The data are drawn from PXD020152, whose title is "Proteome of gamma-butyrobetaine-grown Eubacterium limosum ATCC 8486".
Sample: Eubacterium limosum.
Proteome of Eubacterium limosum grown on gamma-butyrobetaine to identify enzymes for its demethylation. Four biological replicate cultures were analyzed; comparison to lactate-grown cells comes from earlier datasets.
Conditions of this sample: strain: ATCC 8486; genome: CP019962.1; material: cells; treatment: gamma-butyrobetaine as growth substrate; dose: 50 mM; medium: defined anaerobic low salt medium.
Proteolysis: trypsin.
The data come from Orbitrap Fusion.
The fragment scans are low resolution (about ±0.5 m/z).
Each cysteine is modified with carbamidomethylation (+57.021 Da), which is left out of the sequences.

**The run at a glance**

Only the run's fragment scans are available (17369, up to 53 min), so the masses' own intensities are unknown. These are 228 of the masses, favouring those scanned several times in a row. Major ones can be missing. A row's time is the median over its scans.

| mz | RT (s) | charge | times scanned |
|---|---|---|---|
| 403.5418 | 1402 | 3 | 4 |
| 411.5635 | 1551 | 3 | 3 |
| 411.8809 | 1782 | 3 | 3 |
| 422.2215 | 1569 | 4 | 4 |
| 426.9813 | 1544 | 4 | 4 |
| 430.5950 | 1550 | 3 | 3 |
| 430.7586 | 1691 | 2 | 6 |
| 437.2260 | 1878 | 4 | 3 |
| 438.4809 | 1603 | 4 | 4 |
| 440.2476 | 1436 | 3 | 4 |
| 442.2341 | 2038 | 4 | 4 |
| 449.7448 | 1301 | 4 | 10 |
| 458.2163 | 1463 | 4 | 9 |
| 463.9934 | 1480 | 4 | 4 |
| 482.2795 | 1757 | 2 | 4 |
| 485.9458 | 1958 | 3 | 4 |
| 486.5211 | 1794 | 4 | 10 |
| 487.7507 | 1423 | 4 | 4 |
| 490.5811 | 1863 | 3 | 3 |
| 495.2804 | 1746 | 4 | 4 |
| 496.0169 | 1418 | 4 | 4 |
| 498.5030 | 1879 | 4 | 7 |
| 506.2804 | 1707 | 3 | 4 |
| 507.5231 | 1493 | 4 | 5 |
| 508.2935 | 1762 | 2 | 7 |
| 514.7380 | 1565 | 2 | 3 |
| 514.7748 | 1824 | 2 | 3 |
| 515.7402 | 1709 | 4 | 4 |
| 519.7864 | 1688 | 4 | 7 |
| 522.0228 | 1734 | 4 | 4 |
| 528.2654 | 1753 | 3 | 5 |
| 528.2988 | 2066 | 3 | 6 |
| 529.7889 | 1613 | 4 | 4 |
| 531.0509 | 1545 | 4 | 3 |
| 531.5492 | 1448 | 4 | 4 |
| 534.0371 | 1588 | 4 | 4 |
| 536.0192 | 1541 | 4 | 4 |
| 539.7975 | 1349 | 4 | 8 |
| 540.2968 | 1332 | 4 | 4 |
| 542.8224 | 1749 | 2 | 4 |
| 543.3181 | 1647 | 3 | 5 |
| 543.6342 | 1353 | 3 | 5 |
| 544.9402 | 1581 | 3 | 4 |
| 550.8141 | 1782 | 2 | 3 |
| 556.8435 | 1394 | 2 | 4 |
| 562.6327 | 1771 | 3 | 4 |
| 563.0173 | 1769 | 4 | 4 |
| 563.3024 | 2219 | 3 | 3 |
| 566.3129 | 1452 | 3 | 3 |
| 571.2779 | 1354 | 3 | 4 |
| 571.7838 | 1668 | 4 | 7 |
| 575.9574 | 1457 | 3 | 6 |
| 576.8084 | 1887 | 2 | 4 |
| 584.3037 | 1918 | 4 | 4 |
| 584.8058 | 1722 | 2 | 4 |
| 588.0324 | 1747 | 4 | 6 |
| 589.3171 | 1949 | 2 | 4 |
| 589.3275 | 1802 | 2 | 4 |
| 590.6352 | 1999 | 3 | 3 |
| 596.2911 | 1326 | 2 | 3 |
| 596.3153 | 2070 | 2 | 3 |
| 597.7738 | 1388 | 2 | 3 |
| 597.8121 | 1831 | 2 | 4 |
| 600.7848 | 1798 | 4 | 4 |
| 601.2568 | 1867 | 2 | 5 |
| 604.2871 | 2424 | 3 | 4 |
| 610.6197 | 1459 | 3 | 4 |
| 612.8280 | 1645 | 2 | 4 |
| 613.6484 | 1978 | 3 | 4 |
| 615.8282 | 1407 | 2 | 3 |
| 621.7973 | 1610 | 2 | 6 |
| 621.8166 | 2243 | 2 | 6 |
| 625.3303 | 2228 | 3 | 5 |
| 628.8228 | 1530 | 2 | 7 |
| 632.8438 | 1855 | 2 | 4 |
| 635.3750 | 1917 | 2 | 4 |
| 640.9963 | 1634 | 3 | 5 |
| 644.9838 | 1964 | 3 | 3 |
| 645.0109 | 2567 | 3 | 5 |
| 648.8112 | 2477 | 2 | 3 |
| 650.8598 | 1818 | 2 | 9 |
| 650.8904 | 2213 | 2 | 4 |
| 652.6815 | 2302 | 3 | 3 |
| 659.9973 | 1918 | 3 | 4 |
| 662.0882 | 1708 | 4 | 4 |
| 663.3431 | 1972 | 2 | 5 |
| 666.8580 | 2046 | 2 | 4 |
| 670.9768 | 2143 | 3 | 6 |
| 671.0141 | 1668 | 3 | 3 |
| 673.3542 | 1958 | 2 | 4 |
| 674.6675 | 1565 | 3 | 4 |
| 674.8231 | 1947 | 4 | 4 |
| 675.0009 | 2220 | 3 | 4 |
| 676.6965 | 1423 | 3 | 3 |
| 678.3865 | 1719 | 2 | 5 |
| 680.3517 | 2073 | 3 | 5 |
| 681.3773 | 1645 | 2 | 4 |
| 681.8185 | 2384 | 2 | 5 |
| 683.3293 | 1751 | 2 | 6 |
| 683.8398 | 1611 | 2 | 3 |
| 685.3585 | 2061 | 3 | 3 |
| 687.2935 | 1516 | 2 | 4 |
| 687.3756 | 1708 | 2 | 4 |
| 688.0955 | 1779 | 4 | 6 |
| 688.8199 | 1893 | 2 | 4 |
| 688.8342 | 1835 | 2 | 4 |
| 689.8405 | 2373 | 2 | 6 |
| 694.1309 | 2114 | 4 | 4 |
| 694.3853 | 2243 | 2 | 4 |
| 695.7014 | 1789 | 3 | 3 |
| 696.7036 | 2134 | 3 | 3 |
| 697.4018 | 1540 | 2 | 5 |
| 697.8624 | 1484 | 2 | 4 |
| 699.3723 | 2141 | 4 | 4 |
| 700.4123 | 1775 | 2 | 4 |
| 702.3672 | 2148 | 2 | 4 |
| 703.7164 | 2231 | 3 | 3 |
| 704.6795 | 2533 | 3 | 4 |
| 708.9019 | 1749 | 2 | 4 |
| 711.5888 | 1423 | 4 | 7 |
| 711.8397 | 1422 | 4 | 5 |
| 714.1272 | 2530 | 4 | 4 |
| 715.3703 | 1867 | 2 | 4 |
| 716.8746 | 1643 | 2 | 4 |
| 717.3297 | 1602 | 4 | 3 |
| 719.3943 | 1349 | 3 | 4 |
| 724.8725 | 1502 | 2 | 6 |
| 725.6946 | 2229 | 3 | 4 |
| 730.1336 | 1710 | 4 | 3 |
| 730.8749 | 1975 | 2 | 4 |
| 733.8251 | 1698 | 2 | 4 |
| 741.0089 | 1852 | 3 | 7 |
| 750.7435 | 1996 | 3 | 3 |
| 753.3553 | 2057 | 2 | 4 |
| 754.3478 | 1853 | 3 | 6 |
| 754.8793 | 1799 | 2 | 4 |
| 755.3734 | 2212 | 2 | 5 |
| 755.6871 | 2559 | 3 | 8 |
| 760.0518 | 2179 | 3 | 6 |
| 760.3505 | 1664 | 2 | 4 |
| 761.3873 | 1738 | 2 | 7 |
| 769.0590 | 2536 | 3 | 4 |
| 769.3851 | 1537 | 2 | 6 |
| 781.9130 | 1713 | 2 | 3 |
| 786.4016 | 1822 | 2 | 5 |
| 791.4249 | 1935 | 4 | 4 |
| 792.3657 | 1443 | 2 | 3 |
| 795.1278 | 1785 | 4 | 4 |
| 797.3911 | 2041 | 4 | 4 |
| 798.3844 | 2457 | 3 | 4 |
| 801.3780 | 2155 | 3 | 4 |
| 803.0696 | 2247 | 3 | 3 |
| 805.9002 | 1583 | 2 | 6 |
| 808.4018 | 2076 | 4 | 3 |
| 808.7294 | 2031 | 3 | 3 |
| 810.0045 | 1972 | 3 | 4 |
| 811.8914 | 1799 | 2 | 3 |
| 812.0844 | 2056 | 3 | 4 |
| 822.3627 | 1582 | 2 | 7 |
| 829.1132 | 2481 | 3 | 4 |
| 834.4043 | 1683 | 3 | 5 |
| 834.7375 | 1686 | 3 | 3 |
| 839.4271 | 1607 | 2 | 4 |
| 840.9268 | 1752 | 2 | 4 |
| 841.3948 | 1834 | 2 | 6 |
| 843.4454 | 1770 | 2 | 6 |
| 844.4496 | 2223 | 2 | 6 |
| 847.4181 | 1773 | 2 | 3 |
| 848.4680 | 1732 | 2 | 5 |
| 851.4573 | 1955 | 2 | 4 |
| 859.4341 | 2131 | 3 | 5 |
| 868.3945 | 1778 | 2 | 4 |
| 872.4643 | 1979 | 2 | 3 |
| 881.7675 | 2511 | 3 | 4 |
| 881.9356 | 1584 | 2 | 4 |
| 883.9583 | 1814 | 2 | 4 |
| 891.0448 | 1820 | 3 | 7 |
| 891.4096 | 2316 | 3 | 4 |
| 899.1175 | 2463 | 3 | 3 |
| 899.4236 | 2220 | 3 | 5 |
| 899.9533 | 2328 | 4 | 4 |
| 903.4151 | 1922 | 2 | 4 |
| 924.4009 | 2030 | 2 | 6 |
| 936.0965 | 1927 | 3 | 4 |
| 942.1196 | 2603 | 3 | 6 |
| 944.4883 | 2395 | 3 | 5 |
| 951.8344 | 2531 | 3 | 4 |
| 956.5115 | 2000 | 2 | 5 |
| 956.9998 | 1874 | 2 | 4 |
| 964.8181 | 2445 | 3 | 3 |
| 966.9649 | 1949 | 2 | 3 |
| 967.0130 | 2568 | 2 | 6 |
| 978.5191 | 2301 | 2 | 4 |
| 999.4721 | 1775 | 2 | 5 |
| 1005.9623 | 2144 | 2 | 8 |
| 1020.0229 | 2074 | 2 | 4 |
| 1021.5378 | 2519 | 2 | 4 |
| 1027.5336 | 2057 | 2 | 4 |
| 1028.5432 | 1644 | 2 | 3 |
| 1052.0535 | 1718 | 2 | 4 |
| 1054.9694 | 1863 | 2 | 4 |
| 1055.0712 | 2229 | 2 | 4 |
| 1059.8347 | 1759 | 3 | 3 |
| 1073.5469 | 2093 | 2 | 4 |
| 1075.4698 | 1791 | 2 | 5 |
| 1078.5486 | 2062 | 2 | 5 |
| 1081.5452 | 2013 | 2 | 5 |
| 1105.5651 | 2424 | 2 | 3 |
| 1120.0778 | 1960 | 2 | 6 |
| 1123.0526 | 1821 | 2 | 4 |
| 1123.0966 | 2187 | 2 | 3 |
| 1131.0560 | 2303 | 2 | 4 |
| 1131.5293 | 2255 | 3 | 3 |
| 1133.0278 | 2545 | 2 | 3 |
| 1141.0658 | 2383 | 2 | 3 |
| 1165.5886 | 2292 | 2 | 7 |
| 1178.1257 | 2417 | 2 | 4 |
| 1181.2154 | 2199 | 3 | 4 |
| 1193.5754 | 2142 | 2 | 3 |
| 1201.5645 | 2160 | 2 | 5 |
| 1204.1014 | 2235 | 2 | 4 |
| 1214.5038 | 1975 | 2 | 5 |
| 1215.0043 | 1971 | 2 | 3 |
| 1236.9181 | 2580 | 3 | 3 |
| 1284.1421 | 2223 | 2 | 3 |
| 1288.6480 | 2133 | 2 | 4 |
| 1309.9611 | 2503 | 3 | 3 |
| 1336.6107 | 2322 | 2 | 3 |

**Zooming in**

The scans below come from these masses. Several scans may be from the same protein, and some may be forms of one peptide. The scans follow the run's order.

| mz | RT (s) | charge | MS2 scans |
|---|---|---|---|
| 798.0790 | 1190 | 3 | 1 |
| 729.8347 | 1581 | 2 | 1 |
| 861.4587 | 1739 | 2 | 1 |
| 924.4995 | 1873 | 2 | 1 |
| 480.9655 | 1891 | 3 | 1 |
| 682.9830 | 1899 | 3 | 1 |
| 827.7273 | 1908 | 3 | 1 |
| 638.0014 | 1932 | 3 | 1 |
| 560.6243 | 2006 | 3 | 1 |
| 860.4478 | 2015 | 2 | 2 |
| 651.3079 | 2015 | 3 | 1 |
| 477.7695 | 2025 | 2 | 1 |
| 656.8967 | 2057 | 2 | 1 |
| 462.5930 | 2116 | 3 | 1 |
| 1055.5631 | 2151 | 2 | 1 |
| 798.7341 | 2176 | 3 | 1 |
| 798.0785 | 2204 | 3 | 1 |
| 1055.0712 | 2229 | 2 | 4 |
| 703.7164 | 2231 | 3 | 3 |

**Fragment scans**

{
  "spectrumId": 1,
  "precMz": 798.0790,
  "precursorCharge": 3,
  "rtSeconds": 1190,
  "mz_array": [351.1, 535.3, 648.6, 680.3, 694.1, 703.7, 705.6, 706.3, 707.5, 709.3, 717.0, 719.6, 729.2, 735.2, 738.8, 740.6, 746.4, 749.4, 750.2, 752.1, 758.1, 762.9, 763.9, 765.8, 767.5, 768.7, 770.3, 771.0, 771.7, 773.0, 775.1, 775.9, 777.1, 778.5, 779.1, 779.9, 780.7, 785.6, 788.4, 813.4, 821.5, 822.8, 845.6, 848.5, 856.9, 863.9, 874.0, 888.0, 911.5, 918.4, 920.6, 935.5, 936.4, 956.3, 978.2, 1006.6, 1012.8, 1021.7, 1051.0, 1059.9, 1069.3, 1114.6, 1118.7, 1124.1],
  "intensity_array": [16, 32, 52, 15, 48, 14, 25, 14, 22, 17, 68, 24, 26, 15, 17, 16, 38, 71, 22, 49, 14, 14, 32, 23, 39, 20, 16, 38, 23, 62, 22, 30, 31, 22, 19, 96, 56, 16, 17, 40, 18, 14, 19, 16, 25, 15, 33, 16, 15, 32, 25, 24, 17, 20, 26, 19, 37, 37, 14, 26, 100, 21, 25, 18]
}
Putative peptide: GVVDYFAAHPEEAASVTLIAGFK, 99%
From: Anaerobic sulfite reductase subunit B (B2M23_16115, A0AAC9W4I8)
Ion assignments: 1069.3 [y20(2+)]; 749.4 [y7]; 717.0 [y14(2+)]; 773.0 [b15(2+)]; 648.6 [y6]; 752.1 [b7]; 694.1 [b13(2+)]; 746.4 [y21(3+)]; 1021.7 [b20(2+)]; 763.9 [b15-H2O(2+)]; 535.3 [y5]; 856.9 [y17(2+)]; 1118.7 [y21(2+)]; 935.5 [y9]; 750.2 [y7 iso1]; 1114.6 [b22-H2O(2+)]; 1006.6 [y10]; 936.4 [y9 iso1]; 351.1 [y3]; 785.6 [y15(2+)]; 848.5 [y8]

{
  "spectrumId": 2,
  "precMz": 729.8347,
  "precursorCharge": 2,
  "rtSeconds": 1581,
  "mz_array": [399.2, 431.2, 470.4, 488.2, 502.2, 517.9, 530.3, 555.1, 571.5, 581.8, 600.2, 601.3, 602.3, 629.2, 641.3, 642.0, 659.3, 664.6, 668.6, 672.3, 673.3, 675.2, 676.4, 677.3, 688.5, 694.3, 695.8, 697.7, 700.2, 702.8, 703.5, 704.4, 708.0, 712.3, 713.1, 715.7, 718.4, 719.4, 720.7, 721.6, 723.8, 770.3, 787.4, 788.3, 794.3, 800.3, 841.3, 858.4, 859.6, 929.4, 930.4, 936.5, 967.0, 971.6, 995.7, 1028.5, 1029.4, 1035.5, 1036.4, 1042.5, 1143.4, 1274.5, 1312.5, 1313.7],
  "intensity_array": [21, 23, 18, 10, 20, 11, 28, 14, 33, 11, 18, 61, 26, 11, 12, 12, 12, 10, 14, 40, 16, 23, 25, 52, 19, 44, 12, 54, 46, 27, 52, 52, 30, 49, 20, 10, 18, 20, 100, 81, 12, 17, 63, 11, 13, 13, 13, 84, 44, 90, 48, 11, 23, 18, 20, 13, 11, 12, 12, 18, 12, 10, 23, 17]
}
Putative peptide: LAMDVAASEM[Oxidation]YNK, 99%
From: Enolase (eno, A0ABT5UN85)
Ion assignments: 720.7 [precursor-H2O(2+)]; 929.4 [y8]; 858.4 [y7]; 787.4 [y6]; 601.3 [b6]; 930.4 [y8 iso1]; 700.2 [y5]; 672.3 [b7]; 530.3 [b5]; 602.3 [b6 iso1]; 1312.5 [b12]; 431.2 [b4]; 770.3 [y6-NH3]; 673.3 [b7 iso1]; 1028.5 [y9]; 1143.4 [y10]; 1035.5 [b10]; 788.3 [y6 iso1]; 1274.5 [y11]

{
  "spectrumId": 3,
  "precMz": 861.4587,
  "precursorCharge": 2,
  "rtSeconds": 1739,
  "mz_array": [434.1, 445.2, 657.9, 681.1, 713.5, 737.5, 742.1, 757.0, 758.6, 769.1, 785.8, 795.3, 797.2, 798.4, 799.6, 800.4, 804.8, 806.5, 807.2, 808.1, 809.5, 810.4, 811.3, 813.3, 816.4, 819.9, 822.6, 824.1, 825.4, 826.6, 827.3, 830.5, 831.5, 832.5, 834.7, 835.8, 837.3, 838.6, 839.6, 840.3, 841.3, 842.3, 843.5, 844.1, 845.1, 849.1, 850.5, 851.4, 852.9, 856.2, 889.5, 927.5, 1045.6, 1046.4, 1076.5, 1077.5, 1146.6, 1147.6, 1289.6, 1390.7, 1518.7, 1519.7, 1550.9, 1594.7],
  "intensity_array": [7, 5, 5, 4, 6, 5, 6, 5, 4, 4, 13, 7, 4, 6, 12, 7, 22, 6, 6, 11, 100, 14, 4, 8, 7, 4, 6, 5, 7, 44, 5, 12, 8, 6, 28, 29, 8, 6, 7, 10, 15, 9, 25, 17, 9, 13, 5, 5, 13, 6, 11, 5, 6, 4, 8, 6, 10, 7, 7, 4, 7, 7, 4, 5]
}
Putative peptide: FTLTITGVSRPDTEGK, 90%
From: 3-phosphoshikimate 1-carboxyvinyltransferase (aroA, A0AAC9QQZ5)
Ion assignments: 889.5 [y8]; 1146.6 [y11]; 1076.5 [b10]; 1518.7 [b14]; 1147.6 [y11 iso1]; 434.1 [y4]; 1519.7 [b14 iso1]; 1045.6 [y10]; 1077.5 [b10 iso1]; 737.5 [y14(2+)]; 1046.4 [y10 iso1]; 681.1 [y13(2+)]

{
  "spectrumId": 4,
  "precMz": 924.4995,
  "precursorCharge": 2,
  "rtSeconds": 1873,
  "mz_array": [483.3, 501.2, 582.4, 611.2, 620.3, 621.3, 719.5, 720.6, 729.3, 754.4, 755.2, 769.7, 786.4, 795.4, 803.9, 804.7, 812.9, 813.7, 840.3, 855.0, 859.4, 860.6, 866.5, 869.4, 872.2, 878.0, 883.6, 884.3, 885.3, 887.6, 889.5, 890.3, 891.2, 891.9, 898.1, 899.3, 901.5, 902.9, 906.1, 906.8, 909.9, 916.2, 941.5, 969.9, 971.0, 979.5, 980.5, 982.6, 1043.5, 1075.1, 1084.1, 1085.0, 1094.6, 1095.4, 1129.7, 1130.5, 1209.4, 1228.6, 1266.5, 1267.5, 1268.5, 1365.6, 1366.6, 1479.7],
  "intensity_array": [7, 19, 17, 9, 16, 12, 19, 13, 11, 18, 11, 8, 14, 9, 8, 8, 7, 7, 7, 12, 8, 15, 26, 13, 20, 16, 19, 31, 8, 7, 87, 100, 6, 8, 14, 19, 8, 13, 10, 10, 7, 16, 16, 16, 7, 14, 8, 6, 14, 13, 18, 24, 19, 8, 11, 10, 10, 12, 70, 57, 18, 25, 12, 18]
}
Putative peptide: KIQLVGDDLFVTNTER, 99%
From: Enolase (eno, A0ABT5UN85)
Ion assignments: 1266.5 [y11]; 1267.5 [y11 iso1]; 866.5 [y7]; 1365.6 [y12]; 501.2 [y4-H2O]; 719.5 [y6]; 1094.6 [y9]; 754.4 [b7]; 582.4 [b5]; 620.3 [y5]; 860.6 [y15(2+)]; 979.5 [y8]; 869.4 [b8]; 1366.6 [y12 iso1]; 1228.6 [b11]; 1129.7 [b10]; 803.9 [y14(2+)]; 1095.4 [y9 iso1]; 980.5 [y8 iso1]; 483.3 [b4]; 982.6 [b9]

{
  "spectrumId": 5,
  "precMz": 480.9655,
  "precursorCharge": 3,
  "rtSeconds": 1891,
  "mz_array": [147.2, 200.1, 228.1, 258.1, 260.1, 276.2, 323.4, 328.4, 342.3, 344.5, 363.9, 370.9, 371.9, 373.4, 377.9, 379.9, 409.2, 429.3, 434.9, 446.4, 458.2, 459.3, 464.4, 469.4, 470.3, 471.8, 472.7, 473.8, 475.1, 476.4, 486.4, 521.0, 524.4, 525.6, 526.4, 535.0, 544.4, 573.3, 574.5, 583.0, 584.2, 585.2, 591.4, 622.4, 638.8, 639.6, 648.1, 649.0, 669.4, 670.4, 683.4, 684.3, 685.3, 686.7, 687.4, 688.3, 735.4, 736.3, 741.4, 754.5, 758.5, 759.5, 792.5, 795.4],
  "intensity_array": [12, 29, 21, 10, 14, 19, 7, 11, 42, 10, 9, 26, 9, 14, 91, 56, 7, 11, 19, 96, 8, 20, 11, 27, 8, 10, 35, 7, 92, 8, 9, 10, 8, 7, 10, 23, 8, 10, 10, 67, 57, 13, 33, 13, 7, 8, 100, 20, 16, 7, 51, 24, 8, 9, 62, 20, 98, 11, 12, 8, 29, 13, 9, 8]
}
Putative peptide: KGIDLGVANSILIK, 99%
From: Enolase (eno, A0ABT5UN85)
Ion assignments: 648.1 [b13(2+)]; 475.1 [precursor-H2O(3+)]; 377.9 [b8(2+)]; 687.4 [y6]; 379.9 [y7(2+)]; 683.4 [b7]; 342.3 [b7(2+)]; 591.4 [b12(2+)]; 758.5 [y7]; 469.4 [b10-H2O(2+) or y4-NH3]; 684.3 [b7 iso1]; 535.0 [b11(2+)]; 688.3 [y6 iso1]; 434.9 [b9(2+)]; 669.4 [y6-H2O]; 373.4 [y3]; 260.1 [y2]; 759.5 [y7 iso1]; 147.2 [y1]; 429.3 [y8(2+)]; 573.3 [y5]; 486.4 [y4]; 754.5 [b8]; 458.2 [y9(2+)]

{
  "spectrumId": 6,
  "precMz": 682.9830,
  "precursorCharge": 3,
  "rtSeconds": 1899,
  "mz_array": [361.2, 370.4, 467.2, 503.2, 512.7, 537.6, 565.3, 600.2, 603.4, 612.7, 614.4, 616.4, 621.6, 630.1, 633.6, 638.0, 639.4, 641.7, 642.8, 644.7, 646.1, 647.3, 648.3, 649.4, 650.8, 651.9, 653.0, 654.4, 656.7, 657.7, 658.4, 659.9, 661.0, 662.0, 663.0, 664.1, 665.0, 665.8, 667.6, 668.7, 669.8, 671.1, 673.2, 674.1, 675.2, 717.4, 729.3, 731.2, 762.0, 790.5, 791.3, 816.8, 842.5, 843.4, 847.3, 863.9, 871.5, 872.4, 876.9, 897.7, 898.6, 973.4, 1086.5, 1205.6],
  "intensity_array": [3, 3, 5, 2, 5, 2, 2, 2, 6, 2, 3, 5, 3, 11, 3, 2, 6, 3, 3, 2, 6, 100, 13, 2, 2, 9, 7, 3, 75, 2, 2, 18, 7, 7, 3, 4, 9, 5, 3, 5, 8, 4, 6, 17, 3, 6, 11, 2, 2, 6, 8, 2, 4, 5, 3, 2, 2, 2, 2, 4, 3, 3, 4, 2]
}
Putative peptide: GEGKELTTEEMIDFYER, 90%
From: Enolase (eno, A0ABT5UN85)
Ion assignments: 659.9 [b12(2+)]; 729.3 [y5]; 603.4 [b11(2+)]; 616.4 [y9(2+)]; 467.2 [y3]; 842.5 [y6]; 973.4 [y7]; 872.4 [b15(2+)]; 1205.6 [b11]

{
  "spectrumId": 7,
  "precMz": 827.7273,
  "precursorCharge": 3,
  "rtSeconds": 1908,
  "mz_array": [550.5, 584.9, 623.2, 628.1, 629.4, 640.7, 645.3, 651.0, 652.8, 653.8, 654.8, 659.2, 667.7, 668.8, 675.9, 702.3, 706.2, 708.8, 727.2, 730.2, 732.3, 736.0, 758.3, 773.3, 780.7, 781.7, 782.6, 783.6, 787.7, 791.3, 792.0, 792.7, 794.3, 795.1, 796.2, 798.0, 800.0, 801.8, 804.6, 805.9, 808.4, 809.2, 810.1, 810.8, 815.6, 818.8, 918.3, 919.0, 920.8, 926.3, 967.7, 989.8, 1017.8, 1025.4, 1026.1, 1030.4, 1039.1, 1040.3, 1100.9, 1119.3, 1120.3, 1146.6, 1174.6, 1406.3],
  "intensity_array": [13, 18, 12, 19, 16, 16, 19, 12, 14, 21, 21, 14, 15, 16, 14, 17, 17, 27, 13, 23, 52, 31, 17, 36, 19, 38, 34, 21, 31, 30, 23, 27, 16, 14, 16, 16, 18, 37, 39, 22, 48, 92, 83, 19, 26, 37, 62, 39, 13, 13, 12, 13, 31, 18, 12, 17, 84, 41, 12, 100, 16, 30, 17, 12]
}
Putative peptide: unknown

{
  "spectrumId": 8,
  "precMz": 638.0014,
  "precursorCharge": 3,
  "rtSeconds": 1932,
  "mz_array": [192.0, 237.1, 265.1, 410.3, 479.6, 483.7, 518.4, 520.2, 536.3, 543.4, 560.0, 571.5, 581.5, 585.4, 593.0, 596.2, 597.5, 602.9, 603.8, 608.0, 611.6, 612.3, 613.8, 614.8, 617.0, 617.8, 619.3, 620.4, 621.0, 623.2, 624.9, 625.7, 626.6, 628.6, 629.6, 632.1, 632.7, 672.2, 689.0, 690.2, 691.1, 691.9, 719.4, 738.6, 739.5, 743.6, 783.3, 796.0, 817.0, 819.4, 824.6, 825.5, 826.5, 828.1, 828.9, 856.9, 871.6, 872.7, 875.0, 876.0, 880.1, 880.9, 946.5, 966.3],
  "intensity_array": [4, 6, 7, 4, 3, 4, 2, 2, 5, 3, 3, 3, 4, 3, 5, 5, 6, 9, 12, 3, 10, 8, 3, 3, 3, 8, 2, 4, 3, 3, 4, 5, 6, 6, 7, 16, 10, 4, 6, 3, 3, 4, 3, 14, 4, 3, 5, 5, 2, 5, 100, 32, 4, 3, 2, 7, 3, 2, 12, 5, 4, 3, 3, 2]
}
Putative peptide: YTGDVKPGQFFEVSLPK, 99%
From: Anaerobic sulfite reductase subunit B (B2M23_16115, A0AAC9W4I8)
Ion assignments: 824.6 [y15(2+)]; 632.1 [precursor-H2O(3+)]; 738.6 [y13(2+)]; 265.1 [b2]; 689.0 [y12(2+)]; 237.1 [a2]; 819.4 [y7]; 796.0 [y14(2+)]; 536.3 [b5]; 624.9 [y11(2+)]; 543.4 [y5]; 946.5 [b9]

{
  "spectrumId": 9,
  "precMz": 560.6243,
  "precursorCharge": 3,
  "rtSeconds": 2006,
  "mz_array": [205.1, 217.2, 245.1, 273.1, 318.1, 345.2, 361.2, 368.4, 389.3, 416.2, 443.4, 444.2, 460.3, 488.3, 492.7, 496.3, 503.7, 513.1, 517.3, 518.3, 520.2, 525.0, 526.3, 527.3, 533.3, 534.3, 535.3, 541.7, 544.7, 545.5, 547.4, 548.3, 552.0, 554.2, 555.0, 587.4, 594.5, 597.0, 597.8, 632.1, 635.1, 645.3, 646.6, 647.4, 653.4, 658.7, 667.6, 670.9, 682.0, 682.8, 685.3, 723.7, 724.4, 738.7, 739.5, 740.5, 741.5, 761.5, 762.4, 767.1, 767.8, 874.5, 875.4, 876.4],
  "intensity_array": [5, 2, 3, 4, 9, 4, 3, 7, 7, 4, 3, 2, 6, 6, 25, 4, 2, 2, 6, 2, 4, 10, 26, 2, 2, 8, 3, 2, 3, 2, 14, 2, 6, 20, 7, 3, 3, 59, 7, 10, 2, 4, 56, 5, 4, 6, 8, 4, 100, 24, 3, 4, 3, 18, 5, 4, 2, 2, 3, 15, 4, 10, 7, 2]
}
Putative peptide: FGIAVVNEDYHLFR, 99%
From: 3-phosphoshikimate 1-carboxyvinyltransferase (aroA, A0AAC9QQZ5)
Ion assignments: 682.0 [y11(2+)]; 597.0 [y9(2+)]; 646.6 [y10(2+)]; 492.7 [y12(3+)]; 738.7 [y12(2+)]; 767.1 [y13(2+)]; 547.4 [y8(2+)]; 318.1 [b3]; 389.3 [b4]; 488.3 [b5]; 205.1 [b2]; 587.4 [b6]

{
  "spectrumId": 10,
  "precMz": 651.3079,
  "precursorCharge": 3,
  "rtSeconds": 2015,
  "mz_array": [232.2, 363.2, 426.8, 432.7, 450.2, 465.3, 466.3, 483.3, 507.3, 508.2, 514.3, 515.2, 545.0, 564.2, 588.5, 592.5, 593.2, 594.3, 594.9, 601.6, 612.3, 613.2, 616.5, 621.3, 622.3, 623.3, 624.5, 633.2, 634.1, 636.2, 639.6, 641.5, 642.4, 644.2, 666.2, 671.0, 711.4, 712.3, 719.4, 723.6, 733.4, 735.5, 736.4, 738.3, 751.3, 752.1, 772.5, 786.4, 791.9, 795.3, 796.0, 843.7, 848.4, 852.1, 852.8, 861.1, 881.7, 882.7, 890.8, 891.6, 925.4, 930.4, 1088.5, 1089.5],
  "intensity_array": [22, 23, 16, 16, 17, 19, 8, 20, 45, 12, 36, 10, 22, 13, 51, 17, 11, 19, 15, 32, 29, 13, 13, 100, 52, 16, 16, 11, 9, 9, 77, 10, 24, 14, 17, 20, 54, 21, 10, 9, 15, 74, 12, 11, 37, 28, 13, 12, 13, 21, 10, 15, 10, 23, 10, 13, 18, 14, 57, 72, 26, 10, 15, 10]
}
Putative peptide: GNPTIEVDVYLEDGSMGR, 99%
From: Enolase (eno, A0ABT5UN85)
Ion assignments: 621.3 [y11(2+)]; 735.5 [y13(2+)]; 890.8 [y16(2+)]; 711.4 [b7]; 622.3 [y6]; 507.3 [y5]; 751.3 [y7]; 514.3 [y9(2+)]; 601.6 [b11(2+)]; 612.3 [b6]; 925.4 [b9]; 852.1 [b16-H2O(2+)]; 363.2 [y3]; 232.2 [y2]; 545.0 [b10(2+)]; 795.3 [b15(2+)]; 712.3 [b7 iso1]; 483.3 [b5]; 671.0 [y12(2+)]; 465.3 [b5-H2O]; 594.3 [b6-H2O]; 450.2 [y4]; 592.5 [b11-H2O(2+)]; 432.7 [y8(2+)]; 623.3 [y6 iso1]; 1088.5 [b10]; 861.1 [b16(2+)]; 613.2 [b6 iso1]; 791.9 [y14(2+)]; 564.2 [y10(2+)]; 786.4 [b15-H2O(2+)]; 508.2 [y5 iso1]; 1089.5 [b10 iso1]; 723.6 [b13(2+)]

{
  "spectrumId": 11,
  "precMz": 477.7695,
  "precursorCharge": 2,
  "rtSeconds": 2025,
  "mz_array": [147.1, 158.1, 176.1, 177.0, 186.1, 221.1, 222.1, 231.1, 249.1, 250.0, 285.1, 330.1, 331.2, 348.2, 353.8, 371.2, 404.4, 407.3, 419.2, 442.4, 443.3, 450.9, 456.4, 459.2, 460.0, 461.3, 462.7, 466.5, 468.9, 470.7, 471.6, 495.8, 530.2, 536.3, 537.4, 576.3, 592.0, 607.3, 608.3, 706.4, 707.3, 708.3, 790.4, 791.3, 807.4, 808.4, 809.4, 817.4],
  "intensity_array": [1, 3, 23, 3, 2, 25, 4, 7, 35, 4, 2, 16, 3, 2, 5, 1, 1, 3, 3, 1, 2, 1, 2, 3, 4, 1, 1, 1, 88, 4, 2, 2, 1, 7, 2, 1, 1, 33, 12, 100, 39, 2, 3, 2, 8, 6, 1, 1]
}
Putative peptide: FTVAEFLK, 99%
From: Anaerobic sulfite reductase subunit B (B2M23_16115, A0AAC9W4I8)
Ion assignments: 706.4 [y6]; 468.9 [precursor-H2O(2+)]; 707.3 [y6 iso1]; 249.1 [b2]; 607.3 [y5]; 221.1 [a2]; 330.1 [b3-H2O]; 608.3 [y5 iso1]; 807.4 [y7]; 231.1 [b2-H2O]; 536.3 [y4]; 808.4 [b7]; 353.8 [y6(2+)]; 407.3 [y3]; 419.2 [b4]; 537.4 [y4 iso1]; 348.2 [b3]; 809.4 [b7 iso1]

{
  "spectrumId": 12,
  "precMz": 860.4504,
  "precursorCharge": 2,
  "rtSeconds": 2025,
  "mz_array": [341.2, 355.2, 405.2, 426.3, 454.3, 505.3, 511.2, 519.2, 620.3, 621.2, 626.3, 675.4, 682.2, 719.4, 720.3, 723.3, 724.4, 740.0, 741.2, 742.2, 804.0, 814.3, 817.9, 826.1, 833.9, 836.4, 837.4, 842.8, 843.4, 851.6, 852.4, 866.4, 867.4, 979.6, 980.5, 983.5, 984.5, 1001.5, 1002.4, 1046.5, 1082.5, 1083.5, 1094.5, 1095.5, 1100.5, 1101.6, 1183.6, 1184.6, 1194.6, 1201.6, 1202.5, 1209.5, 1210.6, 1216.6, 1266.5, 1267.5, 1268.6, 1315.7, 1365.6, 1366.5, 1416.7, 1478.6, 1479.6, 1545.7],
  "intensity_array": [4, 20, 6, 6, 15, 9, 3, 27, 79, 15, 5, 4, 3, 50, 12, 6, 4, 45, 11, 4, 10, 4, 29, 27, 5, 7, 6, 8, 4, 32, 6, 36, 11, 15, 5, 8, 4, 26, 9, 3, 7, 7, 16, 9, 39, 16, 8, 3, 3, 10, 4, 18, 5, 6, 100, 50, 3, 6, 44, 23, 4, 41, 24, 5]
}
Relative to scan 4, this peptide measures about 128.10 Da lighter. Shared peaks include scan 4's y5, y6, y7, y8, y9, y11, y12 and y14(2+). Moved by the same mass: scan 4's b4 to 355.2 (b3 here), b5 to 454.3 (b4 here), b7 to 626.3 (b6 here), b10 to 1001.5 (b9 here), b11 to 1100.5 (b10 here).
Putative peptide: IQLVGDDLFVTNTER, 99%
From: Enolase (eno, A0ABT5UN85)
Ion assignments: 1266.5 [y11]; 620.3 [y5]; 1267.5 [y11 iso1]; 719.4 [y6]; 740.0 [y13(2+)]; 1365.6 [y12]; 1478.6 [y13]; 1100.5 [b10]; 866.4 [y7]; 851.6 [precursor-H2O(2+)]; 519.2 [y4]; 1001.5 [b9]; 1479.6 [y13 iso1]; 1366.5 [y12 iso1]; 355.2 [b3]; 1209.5 [y10]; 1101.6 [b10 iso1]; 1094.5 [y9]; 454.3 [b4]; 621.2 [y5 iso1]; 979.6 [y8]; 720.3 [y6 iso1]; 867.4 [y7 iso1]; 1201.6 [b11]; 804.0 [y14(2+)]; 1002.4 [b9 iso1]; 1095.5 [y9 iso1]; 1183.6 [b11-H2O]; 983.5 [b9-H2O]; 836.4 [b8-H2O]; 1082.5 [b10-H2O]; 426.3 [a4]; 723.3 [b7-H2O]; 405.2 [y3]; 1315.7 [b12]; 626.3 [b6]; 1210.6 [y10 iso1]; 980.5 [y8 iso1]; 1545.7 [b14]; 1202.5 [b11 iso1]; 1416.7 [b13]; 511.2 [b5]

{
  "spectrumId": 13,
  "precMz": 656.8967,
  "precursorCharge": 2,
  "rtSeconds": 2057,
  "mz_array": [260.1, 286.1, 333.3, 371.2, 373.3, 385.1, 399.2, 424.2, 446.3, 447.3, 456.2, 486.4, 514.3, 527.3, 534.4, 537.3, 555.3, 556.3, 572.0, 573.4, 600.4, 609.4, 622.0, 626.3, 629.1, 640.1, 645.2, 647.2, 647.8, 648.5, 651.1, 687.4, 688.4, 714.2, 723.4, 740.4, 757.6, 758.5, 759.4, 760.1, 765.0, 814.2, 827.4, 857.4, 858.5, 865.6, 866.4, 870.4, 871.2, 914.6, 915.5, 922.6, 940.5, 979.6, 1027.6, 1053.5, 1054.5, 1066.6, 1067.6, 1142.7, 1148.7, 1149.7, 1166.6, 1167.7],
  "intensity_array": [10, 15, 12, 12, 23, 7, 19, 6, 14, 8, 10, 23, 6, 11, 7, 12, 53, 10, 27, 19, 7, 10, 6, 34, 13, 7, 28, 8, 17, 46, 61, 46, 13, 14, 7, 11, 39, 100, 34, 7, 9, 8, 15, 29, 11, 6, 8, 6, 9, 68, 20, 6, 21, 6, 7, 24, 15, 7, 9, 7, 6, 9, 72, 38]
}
Against scan 5, the neutral mass is about 128.10 Da lighter. The peaks in common include scan 5's y2, y3, y4, y5, y6 and y7. Moved by the same mass: that scan's b7 to 555.3 (b6 here), b8 to 626.3 (b7 here).
Putative peptide: GIDLGVANSILIK, 99%
From: Enolase (eno, A0ABT5UN85)
Ion assignments: 758.5 [y7]; 1166.6 [b12]; 914.6 [y9]; 555.3 [b6]; 687.4 [y6]; 1167.7 [b12 iso1]; 759.4 [y7 iso1]; 626.3 [b7]; 857.4 [y8]; 572.0 [y11(2+)]; 1053.5 [b11]; 486.4 [y4]; 373.3 [y3]; 940.5 [b10]; 915.5 [y9 iso1]; 573.4 [y5]; 399.2 [b4]; 647.8 [precursor-H2O(2+)]; 827.4 [b9]; 286.1 [b3]; 1054.5 [b11 iso1]; 688.4 [y6 iso1]; 371.2 [a4]; 537.3 [b6-H2O]; 740.4 [b8 or y7-H2O]; 858.5 [y8 iso1]; 527.3 [a6]; 456.2 [b5]; 556.3 [b6 iso1]; 260.1 [y2]; 1149.7 [b12-NH3]; 1027.6 [y10]; 1142.7 [y11]; 723.4 [b8-NH3]; 514.3 [y10(2+)]; 1148.7 [b12-H2O]; 922.6 [b10-H2O]

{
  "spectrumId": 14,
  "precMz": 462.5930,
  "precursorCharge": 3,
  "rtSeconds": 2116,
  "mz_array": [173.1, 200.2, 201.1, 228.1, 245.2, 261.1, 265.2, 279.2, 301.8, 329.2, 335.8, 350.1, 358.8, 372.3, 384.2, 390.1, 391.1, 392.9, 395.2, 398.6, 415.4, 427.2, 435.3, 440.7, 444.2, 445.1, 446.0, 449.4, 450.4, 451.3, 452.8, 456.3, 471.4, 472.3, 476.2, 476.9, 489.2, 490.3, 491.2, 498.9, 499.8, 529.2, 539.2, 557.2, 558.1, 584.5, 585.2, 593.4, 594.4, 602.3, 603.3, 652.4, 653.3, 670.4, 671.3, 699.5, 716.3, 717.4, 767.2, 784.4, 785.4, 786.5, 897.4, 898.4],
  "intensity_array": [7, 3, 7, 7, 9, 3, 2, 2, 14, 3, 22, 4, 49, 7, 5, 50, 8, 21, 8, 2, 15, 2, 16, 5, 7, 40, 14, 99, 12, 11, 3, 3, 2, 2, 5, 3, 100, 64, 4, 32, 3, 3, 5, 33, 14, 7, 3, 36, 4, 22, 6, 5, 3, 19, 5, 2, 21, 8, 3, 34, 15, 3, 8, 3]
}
Putative peptide: TVQDILNIVENK, 99%
From: Acyl carrier protein (B2M23_15185, A0A0U3FHD9)
Ion assignments: 489.2 [y4]; 449.4 [b8(2+)]; 390.1 [y3]; 358.8 [y6(2+)]; 593.4 [y10(2+)]; 784.4 [b7]; 557.2 [b5]; 498.9 [b9(2+)]; 335.8 [b6(2+)]; 602.3 [y5]; 716.3 [y6]; 392.9 [b7(2+)]; 670.4 [b6]; 785.4 [b7 iso1]; 415.4 [y7(2+)]; 558.1 [b5 iso1]; 301.8 [y5(2+)]; 245.2 [y4(2+)]; 391.1 [y3 iso1]; 717.4 [y6 iso1]; 897.4 [b8]; 201.1 [b2]; 173.1 [a2]; 444.2 [b4]; 603.3 [y5 iso1]; 671.3 [b6 iso1]; 539.2 [b5-H2O]; 652.4 [b6-H2O]; 261.1 [y2]; 329.2 [b3]; 898.4 [b8 iso1]

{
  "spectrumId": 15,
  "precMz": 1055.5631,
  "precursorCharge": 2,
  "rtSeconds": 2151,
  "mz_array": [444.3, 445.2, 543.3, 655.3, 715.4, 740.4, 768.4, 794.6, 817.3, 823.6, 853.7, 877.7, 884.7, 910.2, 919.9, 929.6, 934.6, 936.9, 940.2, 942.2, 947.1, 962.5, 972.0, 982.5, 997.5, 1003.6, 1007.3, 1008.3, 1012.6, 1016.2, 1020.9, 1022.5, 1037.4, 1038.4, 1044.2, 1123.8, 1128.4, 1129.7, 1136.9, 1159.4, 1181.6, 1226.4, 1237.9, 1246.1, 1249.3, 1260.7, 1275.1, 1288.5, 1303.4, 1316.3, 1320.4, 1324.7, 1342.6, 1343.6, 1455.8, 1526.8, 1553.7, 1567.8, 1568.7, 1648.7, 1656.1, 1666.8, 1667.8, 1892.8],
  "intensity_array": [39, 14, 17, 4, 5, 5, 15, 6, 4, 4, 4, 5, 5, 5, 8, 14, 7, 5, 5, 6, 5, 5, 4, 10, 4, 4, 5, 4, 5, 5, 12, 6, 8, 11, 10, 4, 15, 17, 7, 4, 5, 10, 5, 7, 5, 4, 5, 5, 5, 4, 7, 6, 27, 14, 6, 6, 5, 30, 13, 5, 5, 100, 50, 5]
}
Putative peptide: EIIVEAIN[Deamidated]VDEDLIVPEAK, 95%
From: Acyl carrier protein (B2M23_15185, A0A0U3FHD9)
Ion assignments: 1666.8 [b15]; 1667.8 [b15 iso1]; 444.3 [y4]; 1567.8 [b14]; 1342.6 [y12]; 543.3 [y5]; 768.4 [b7]; 1128.4 [y10]; 445.2 [y4 iso1]; 1343.6 [y12 iso1]; 1568.7 [b14 iso1]; 1226.4 [b11]; 982.5 [b9]; 934.6 [y17(2+)]; 1526.8 [y14]; 1455.8 [y13]; 1892.8 [b17]; 740.4 [a7]; 655.3 [b6]

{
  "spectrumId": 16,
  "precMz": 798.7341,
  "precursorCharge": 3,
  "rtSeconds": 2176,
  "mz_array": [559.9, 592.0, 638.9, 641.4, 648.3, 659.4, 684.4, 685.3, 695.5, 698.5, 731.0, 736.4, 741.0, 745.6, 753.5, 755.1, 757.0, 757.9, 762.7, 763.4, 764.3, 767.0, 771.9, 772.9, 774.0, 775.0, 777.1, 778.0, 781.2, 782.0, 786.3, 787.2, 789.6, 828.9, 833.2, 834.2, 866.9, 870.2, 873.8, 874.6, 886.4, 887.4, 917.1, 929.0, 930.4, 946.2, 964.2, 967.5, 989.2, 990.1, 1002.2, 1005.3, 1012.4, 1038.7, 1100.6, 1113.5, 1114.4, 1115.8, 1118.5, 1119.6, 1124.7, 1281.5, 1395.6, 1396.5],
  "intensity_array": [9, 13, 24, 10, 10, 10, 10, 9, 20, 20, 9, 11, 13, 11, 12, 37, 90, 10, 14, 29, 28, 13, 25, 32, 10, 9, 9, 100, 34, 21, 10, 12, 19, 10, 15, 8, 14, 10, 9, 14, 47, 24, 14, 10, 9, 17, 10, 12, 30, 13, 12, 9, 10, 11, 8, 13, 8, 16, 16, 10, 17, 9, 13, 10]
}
Putative peptide: IEEYLGQTAIYGGIN[Deamidated]SFYNLK, 70%; alternatively IEEYLGQTAIYGGINSFYN[Deamidated]LK, 25%
The doubt is over which residue is modified.
From: Enolase (eno, A0ABT5UN85)
Ion assignments for the first candidate: 886.4 [y7]; 755.1 [b14(2+)]; 781.2 [y14(2+)]; 638.9 [y11(2+)]; 887.4 [y7 iso1]; 698.5 [b13(2+)]; 695.5 [y12(2+)]; 1124.7 [b20(2+)]; 1118.5 [b10]; 1113.5 [y10]; 1395.6 [b13]; 648.3 [b5]; 1119.6 [b10 iso1]; 641.4 [b11(2+)]; 684.4 [y5]; 1012.4 [y18(2+)]; 1396.5 [b13 iso1]; 559.9 [b10(2+)]; 873.8 [y16(2+)]; 731.0 [y13(2+)]; 930.4 [y17(2+)]; 1281.5 [b11]; 1114.4 [y10 iso1]

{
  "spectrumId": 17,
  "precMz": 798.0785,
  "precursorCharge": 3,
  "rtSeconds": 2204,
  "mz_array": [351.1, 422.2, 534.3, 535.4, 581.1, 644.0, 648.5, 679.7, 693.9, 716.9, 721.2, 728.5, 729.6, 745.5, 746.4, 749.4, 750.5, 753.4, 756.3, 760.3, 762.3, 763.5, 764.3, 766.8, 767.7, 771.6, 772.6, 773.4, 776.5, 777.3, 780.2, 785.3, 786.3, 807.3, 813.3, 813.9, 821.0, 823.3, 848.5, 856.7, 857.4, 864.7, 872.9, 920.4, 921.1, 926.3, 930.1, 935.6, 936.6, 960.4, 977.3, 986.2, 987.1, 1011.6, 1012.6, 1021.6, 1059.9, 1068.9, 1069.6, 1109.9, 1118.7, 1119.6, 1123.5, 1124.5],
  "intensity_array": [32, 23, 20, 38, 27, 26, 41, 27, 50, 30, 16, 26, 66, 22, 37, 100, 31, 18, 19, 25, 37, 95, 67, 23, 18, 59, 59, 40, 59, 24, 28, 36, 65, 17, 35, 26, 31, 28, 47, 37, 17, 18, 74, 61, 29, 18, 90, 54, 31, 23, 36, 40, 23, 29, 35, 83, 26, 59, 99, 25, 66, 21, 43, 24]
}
Same precursor as scan 1, but 17 min later. Shared peaks include scan 1's y7, y8, y9, y14(2+), y15(2+), y17(2+), y21(2+) and y21(3+).
Putative peptide: GVVDYFAAHPEEAASVTLIAGFK, 99%
From: Anaerobic sulfite reductase subunit B (B2M23_16115, A0AAC9W4I8)
Ion assignments: 749.4 [y7]; 930.1 [y18(2+)]; 1021.6 [b20(2+)]; 872.9 [b17(2+)]; 729.6 [b14(2+)]; 1118.7 [y21(2+)]; 935.6 [y9]; 693.9 [b13(2+)]; 848.5 [y8]; 1123.5 [b22(2+)]; 648.5 [y6]; 986.2 [b19(2+)]; 535.4 [y5]; 746.4 [y21(3+)]; 856.7 [y17(2+)]; 785.3 [y15(2+)]; 351.1 [y3]; 750.5 [y7 iso1]; 821.0 [y16(2+)]; 936.6 [y9 iso1]; 716.9 [y14(2+)]; 1011.6 [y19(2+)]; 823.3 [b8]; 422.2 [y4]; 960.4 [b9]; 534.3 [b5]

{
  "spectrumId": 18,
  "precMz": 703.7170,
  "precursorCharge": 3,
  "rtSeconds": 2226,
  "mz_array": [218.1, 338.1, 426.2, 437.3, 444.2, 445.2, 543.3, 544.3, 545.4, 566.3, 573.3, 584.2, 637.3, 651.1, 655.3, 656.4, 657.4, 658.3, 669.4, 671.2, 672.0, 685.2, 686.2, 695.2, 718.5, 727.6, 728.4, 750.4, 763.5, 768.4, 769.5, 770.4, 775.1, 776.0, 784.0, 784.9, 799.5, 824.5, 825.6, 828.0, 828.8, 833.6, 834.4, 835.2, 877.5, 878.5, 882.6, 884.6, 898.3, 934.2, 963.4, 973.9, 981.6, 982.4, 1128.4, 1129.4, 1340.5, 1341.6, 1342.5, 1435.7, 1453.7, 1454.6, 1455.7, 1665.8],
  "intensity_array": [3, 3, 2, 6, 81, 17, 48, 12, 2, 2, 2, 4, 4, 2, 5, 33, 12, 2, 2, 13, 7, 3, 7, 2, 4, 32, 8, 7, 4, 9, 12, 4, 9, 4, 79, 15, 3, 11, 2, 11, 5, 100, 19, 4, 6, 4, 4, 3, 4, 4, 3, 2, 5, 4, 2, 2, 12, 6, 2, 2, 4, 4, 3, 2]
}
Compared with scan 15, the neutral mass is about 0.98 Da lighter. Recurring here: scan 15's b6, b7, y4, y5, y10 and y17(2+).
Putative peptide: EIIVEAINVDEDLIVPEAK, 99%
From: Acyl carrier protein (B2M23_15185, A0A0U3FHD9)
Ion assignments: 833.6 [b15(2+)]; 444.2 [y4]; 784.0 [b14(2+)]; 543.3 [y5]; 656.4 [y6]; 727.6 [b13(2+)]; 445.2 [y4 iso1]; 671.2 [y12(2+) or b12(2+)]; 544.3 [y5 iso1]; 657.4 [y6 iso1]; 1340.5 [b12]; 769.5 [y7]; 828.0 [y15(2+)]; 824.5 [b15-H2O(2+)]; 775.1 [b14-H2O(2+)]; 768.4 [b7]; 750.4 [b7-H2O]; 877.5 [y16(2+)]; 437.3 [b4-H2O]; 655.3 [b6]; 981.6 [b9]; 1453.7 [b13]; 882.6 [b8]; 934.2 [y17(2+)]; 1454.6 [b13 iso1]; 763.5 [y14(2+)]; 982.4 [b9 iso1]; 718.5 [b13-H2O(2+)]; 637.3 [b6-H2O]; 584.2 [b5]; 770.4 [y7 iso1]; 963.4 [b9-H2O]; 218.1 [y2]; 884.6 [y8]; 338.1 [b3-H2O]; 566.3 [b5-H2O]; 1128.4 [y10]; 1435.7 [b13-H2O]; 1665.8 [b15]

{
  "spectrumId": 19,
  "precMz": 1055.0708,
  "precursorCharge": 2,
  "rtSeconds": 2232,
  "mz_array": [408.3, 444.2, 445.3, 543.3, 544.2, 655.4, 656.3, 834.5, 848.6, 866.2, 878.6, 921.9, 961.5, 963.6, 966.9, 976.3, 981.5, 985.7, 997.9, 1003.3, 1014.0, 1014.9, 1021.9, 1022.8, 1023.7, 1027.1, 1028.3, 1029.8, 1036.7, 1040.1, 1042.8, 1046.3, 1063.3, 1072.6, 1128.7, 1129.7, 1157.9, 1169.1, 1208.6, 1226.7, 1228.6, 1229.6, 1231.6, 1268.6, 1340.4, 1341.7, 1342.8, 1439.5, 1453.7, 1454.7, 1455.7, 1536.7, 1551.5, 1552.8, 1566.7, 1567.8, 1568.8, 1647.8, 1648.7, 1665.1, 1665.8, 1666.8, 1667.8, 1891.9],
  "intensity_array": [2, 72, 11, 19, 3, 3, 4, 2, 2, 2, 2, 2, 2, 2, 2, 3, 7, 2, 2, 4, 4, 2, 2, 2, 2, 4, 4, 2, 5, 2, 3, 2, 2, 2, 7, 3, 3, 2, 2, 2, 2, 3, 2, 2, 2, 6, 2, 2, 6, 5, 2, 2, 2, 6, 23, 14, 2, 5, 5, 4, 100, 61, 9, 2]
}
The same neutral mass as scan 18, at another charge and at about the same time. The peaks in common include scan 18's b6, b9, b13, b15, y4, y5, y6 and y10.
Putative peptide: EIIVEAINVDEDLIVPEAK, 99%
From: Acyl carrier protein (B2M23_15185, A0A0U3FHD9)
Ion assignments: 1665.8 [b15]; 444.2 [y4]; 1666.8 [b15 iso1]; 1566.7 [b14]; 543.3 [y5]; 1567.8 [b14 iso1]; 445.3 [y4 iso1]; 1128.7 [y10]; 981.5 [b9]; 1341.7 [y12]; 1453.7 [b13]; 1647.8 [b15-H2O]; 656.3 [y6]; 544.2 [y5 iso1]; 655.4 [b6]; 1129.7 [y10 iso1]; 1208.6 [b11-NH3]; 963.6 [b9-H2O]; 1342.8 [y12 iso1]; 1891.9 [b17]

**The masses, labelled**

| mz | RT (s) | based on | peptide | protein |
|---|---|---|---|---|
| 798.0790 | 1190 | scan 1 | GVVDYFAAHPEEAASVTLIAGFK | Anaerobic sulfite reductase subunit B (A0AAC9W4I8) |
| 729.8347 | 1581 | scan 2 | LAMDVAASEM[Oxidation]YNK | eno |
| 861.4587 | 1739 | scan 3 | FTLTITGVSRPDTEGK | aroA |
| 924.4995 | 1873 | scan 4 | KIQLVGDDLFVTNTER | eno |
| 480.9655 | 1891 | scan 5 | KGIDLGVANSILIK | eno |
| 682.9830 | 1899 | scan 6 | GEGKELTTEEMIDFYER | eno |
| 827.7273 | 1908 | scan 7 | unassigned | - |
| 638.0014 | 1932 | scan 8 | YTGDVKPGQFFEVSLPK | Anaerobic sulfite reductase subunit B (A0AAC9W4I8) |
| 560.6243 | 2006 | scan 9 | FGIAVVNEDYHLFR | aroA |
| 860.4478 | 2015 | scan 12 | IQLVGDDLFVTNTER | eno |
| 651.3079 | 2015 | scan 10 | GNPTIEVDVYLEDGSMGR | eno |
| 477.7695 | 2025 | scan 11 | FTVAEFLK | Anaerobic sulfite reductase subunit B (A0AAC9W4I8) |
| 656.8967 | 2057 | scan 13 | GIDLGVANSILIK | eno |
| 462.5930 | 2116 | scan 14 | TVQDILNIVENK | Acyl carrier protein (A0A0U3FHD9) |
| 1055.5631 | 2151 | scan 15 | EIIVEAIN[Deamidated]VDEDLIVPEAK | Acyl carrier protein (A0A0U3FHD9) |
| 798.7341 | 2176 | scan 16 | IEEYLGQTAIYGGIN[Deamidated]SFYNLK (site uncertain) | eno |
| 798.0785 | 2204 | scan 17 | GVVDYFAAHPEEAASVTLIAGFK | Anaerobic sulfite reductase subunit B (A0AAC9W4I8) |
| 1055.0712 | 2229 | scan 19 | EIIVEAINVDEDLIVPEAK | Acyl carrier protein (A0A0U3FHD9) |
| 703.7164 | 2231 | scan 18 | EIIVEAINVDEDLIVPEAK | Acyl carrier protein (A0A0U3FHD9) |

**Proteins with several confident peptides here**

- Scans 1, 8, 11 and 17: 3 peptides of Anaerobic sulfite reductase subunit B (B2M23_16115, A0AAC9W4I8). These scans cover residues 29-45, 118-140 and 206-213 of its 263 residues.
- Scans 2, 4, 5, 6, 10, 12, 13 and 16: 8 peptides of Enolase (eno, A0ABT5UN85). These scans cover residues 18-35, 239-251, 260-276, 308-323, 326-339 and 409-429 of its 431 residues.
- Scans 3 and 9: 2 peptides of 3-phosphoshikimate 1-carboxyvinyltransferase (aroA, A0AAC9QQZ5). These scans cover residues 73-88 and 211-224 of its 433 residues.
- Scans 14, 15, 18 and 19: 2 peptides of Acyl carrier protein (B2M23_15185, A0A0U3FHD9). These scans cover residues 7-25 and 62-73 of its 73 residues.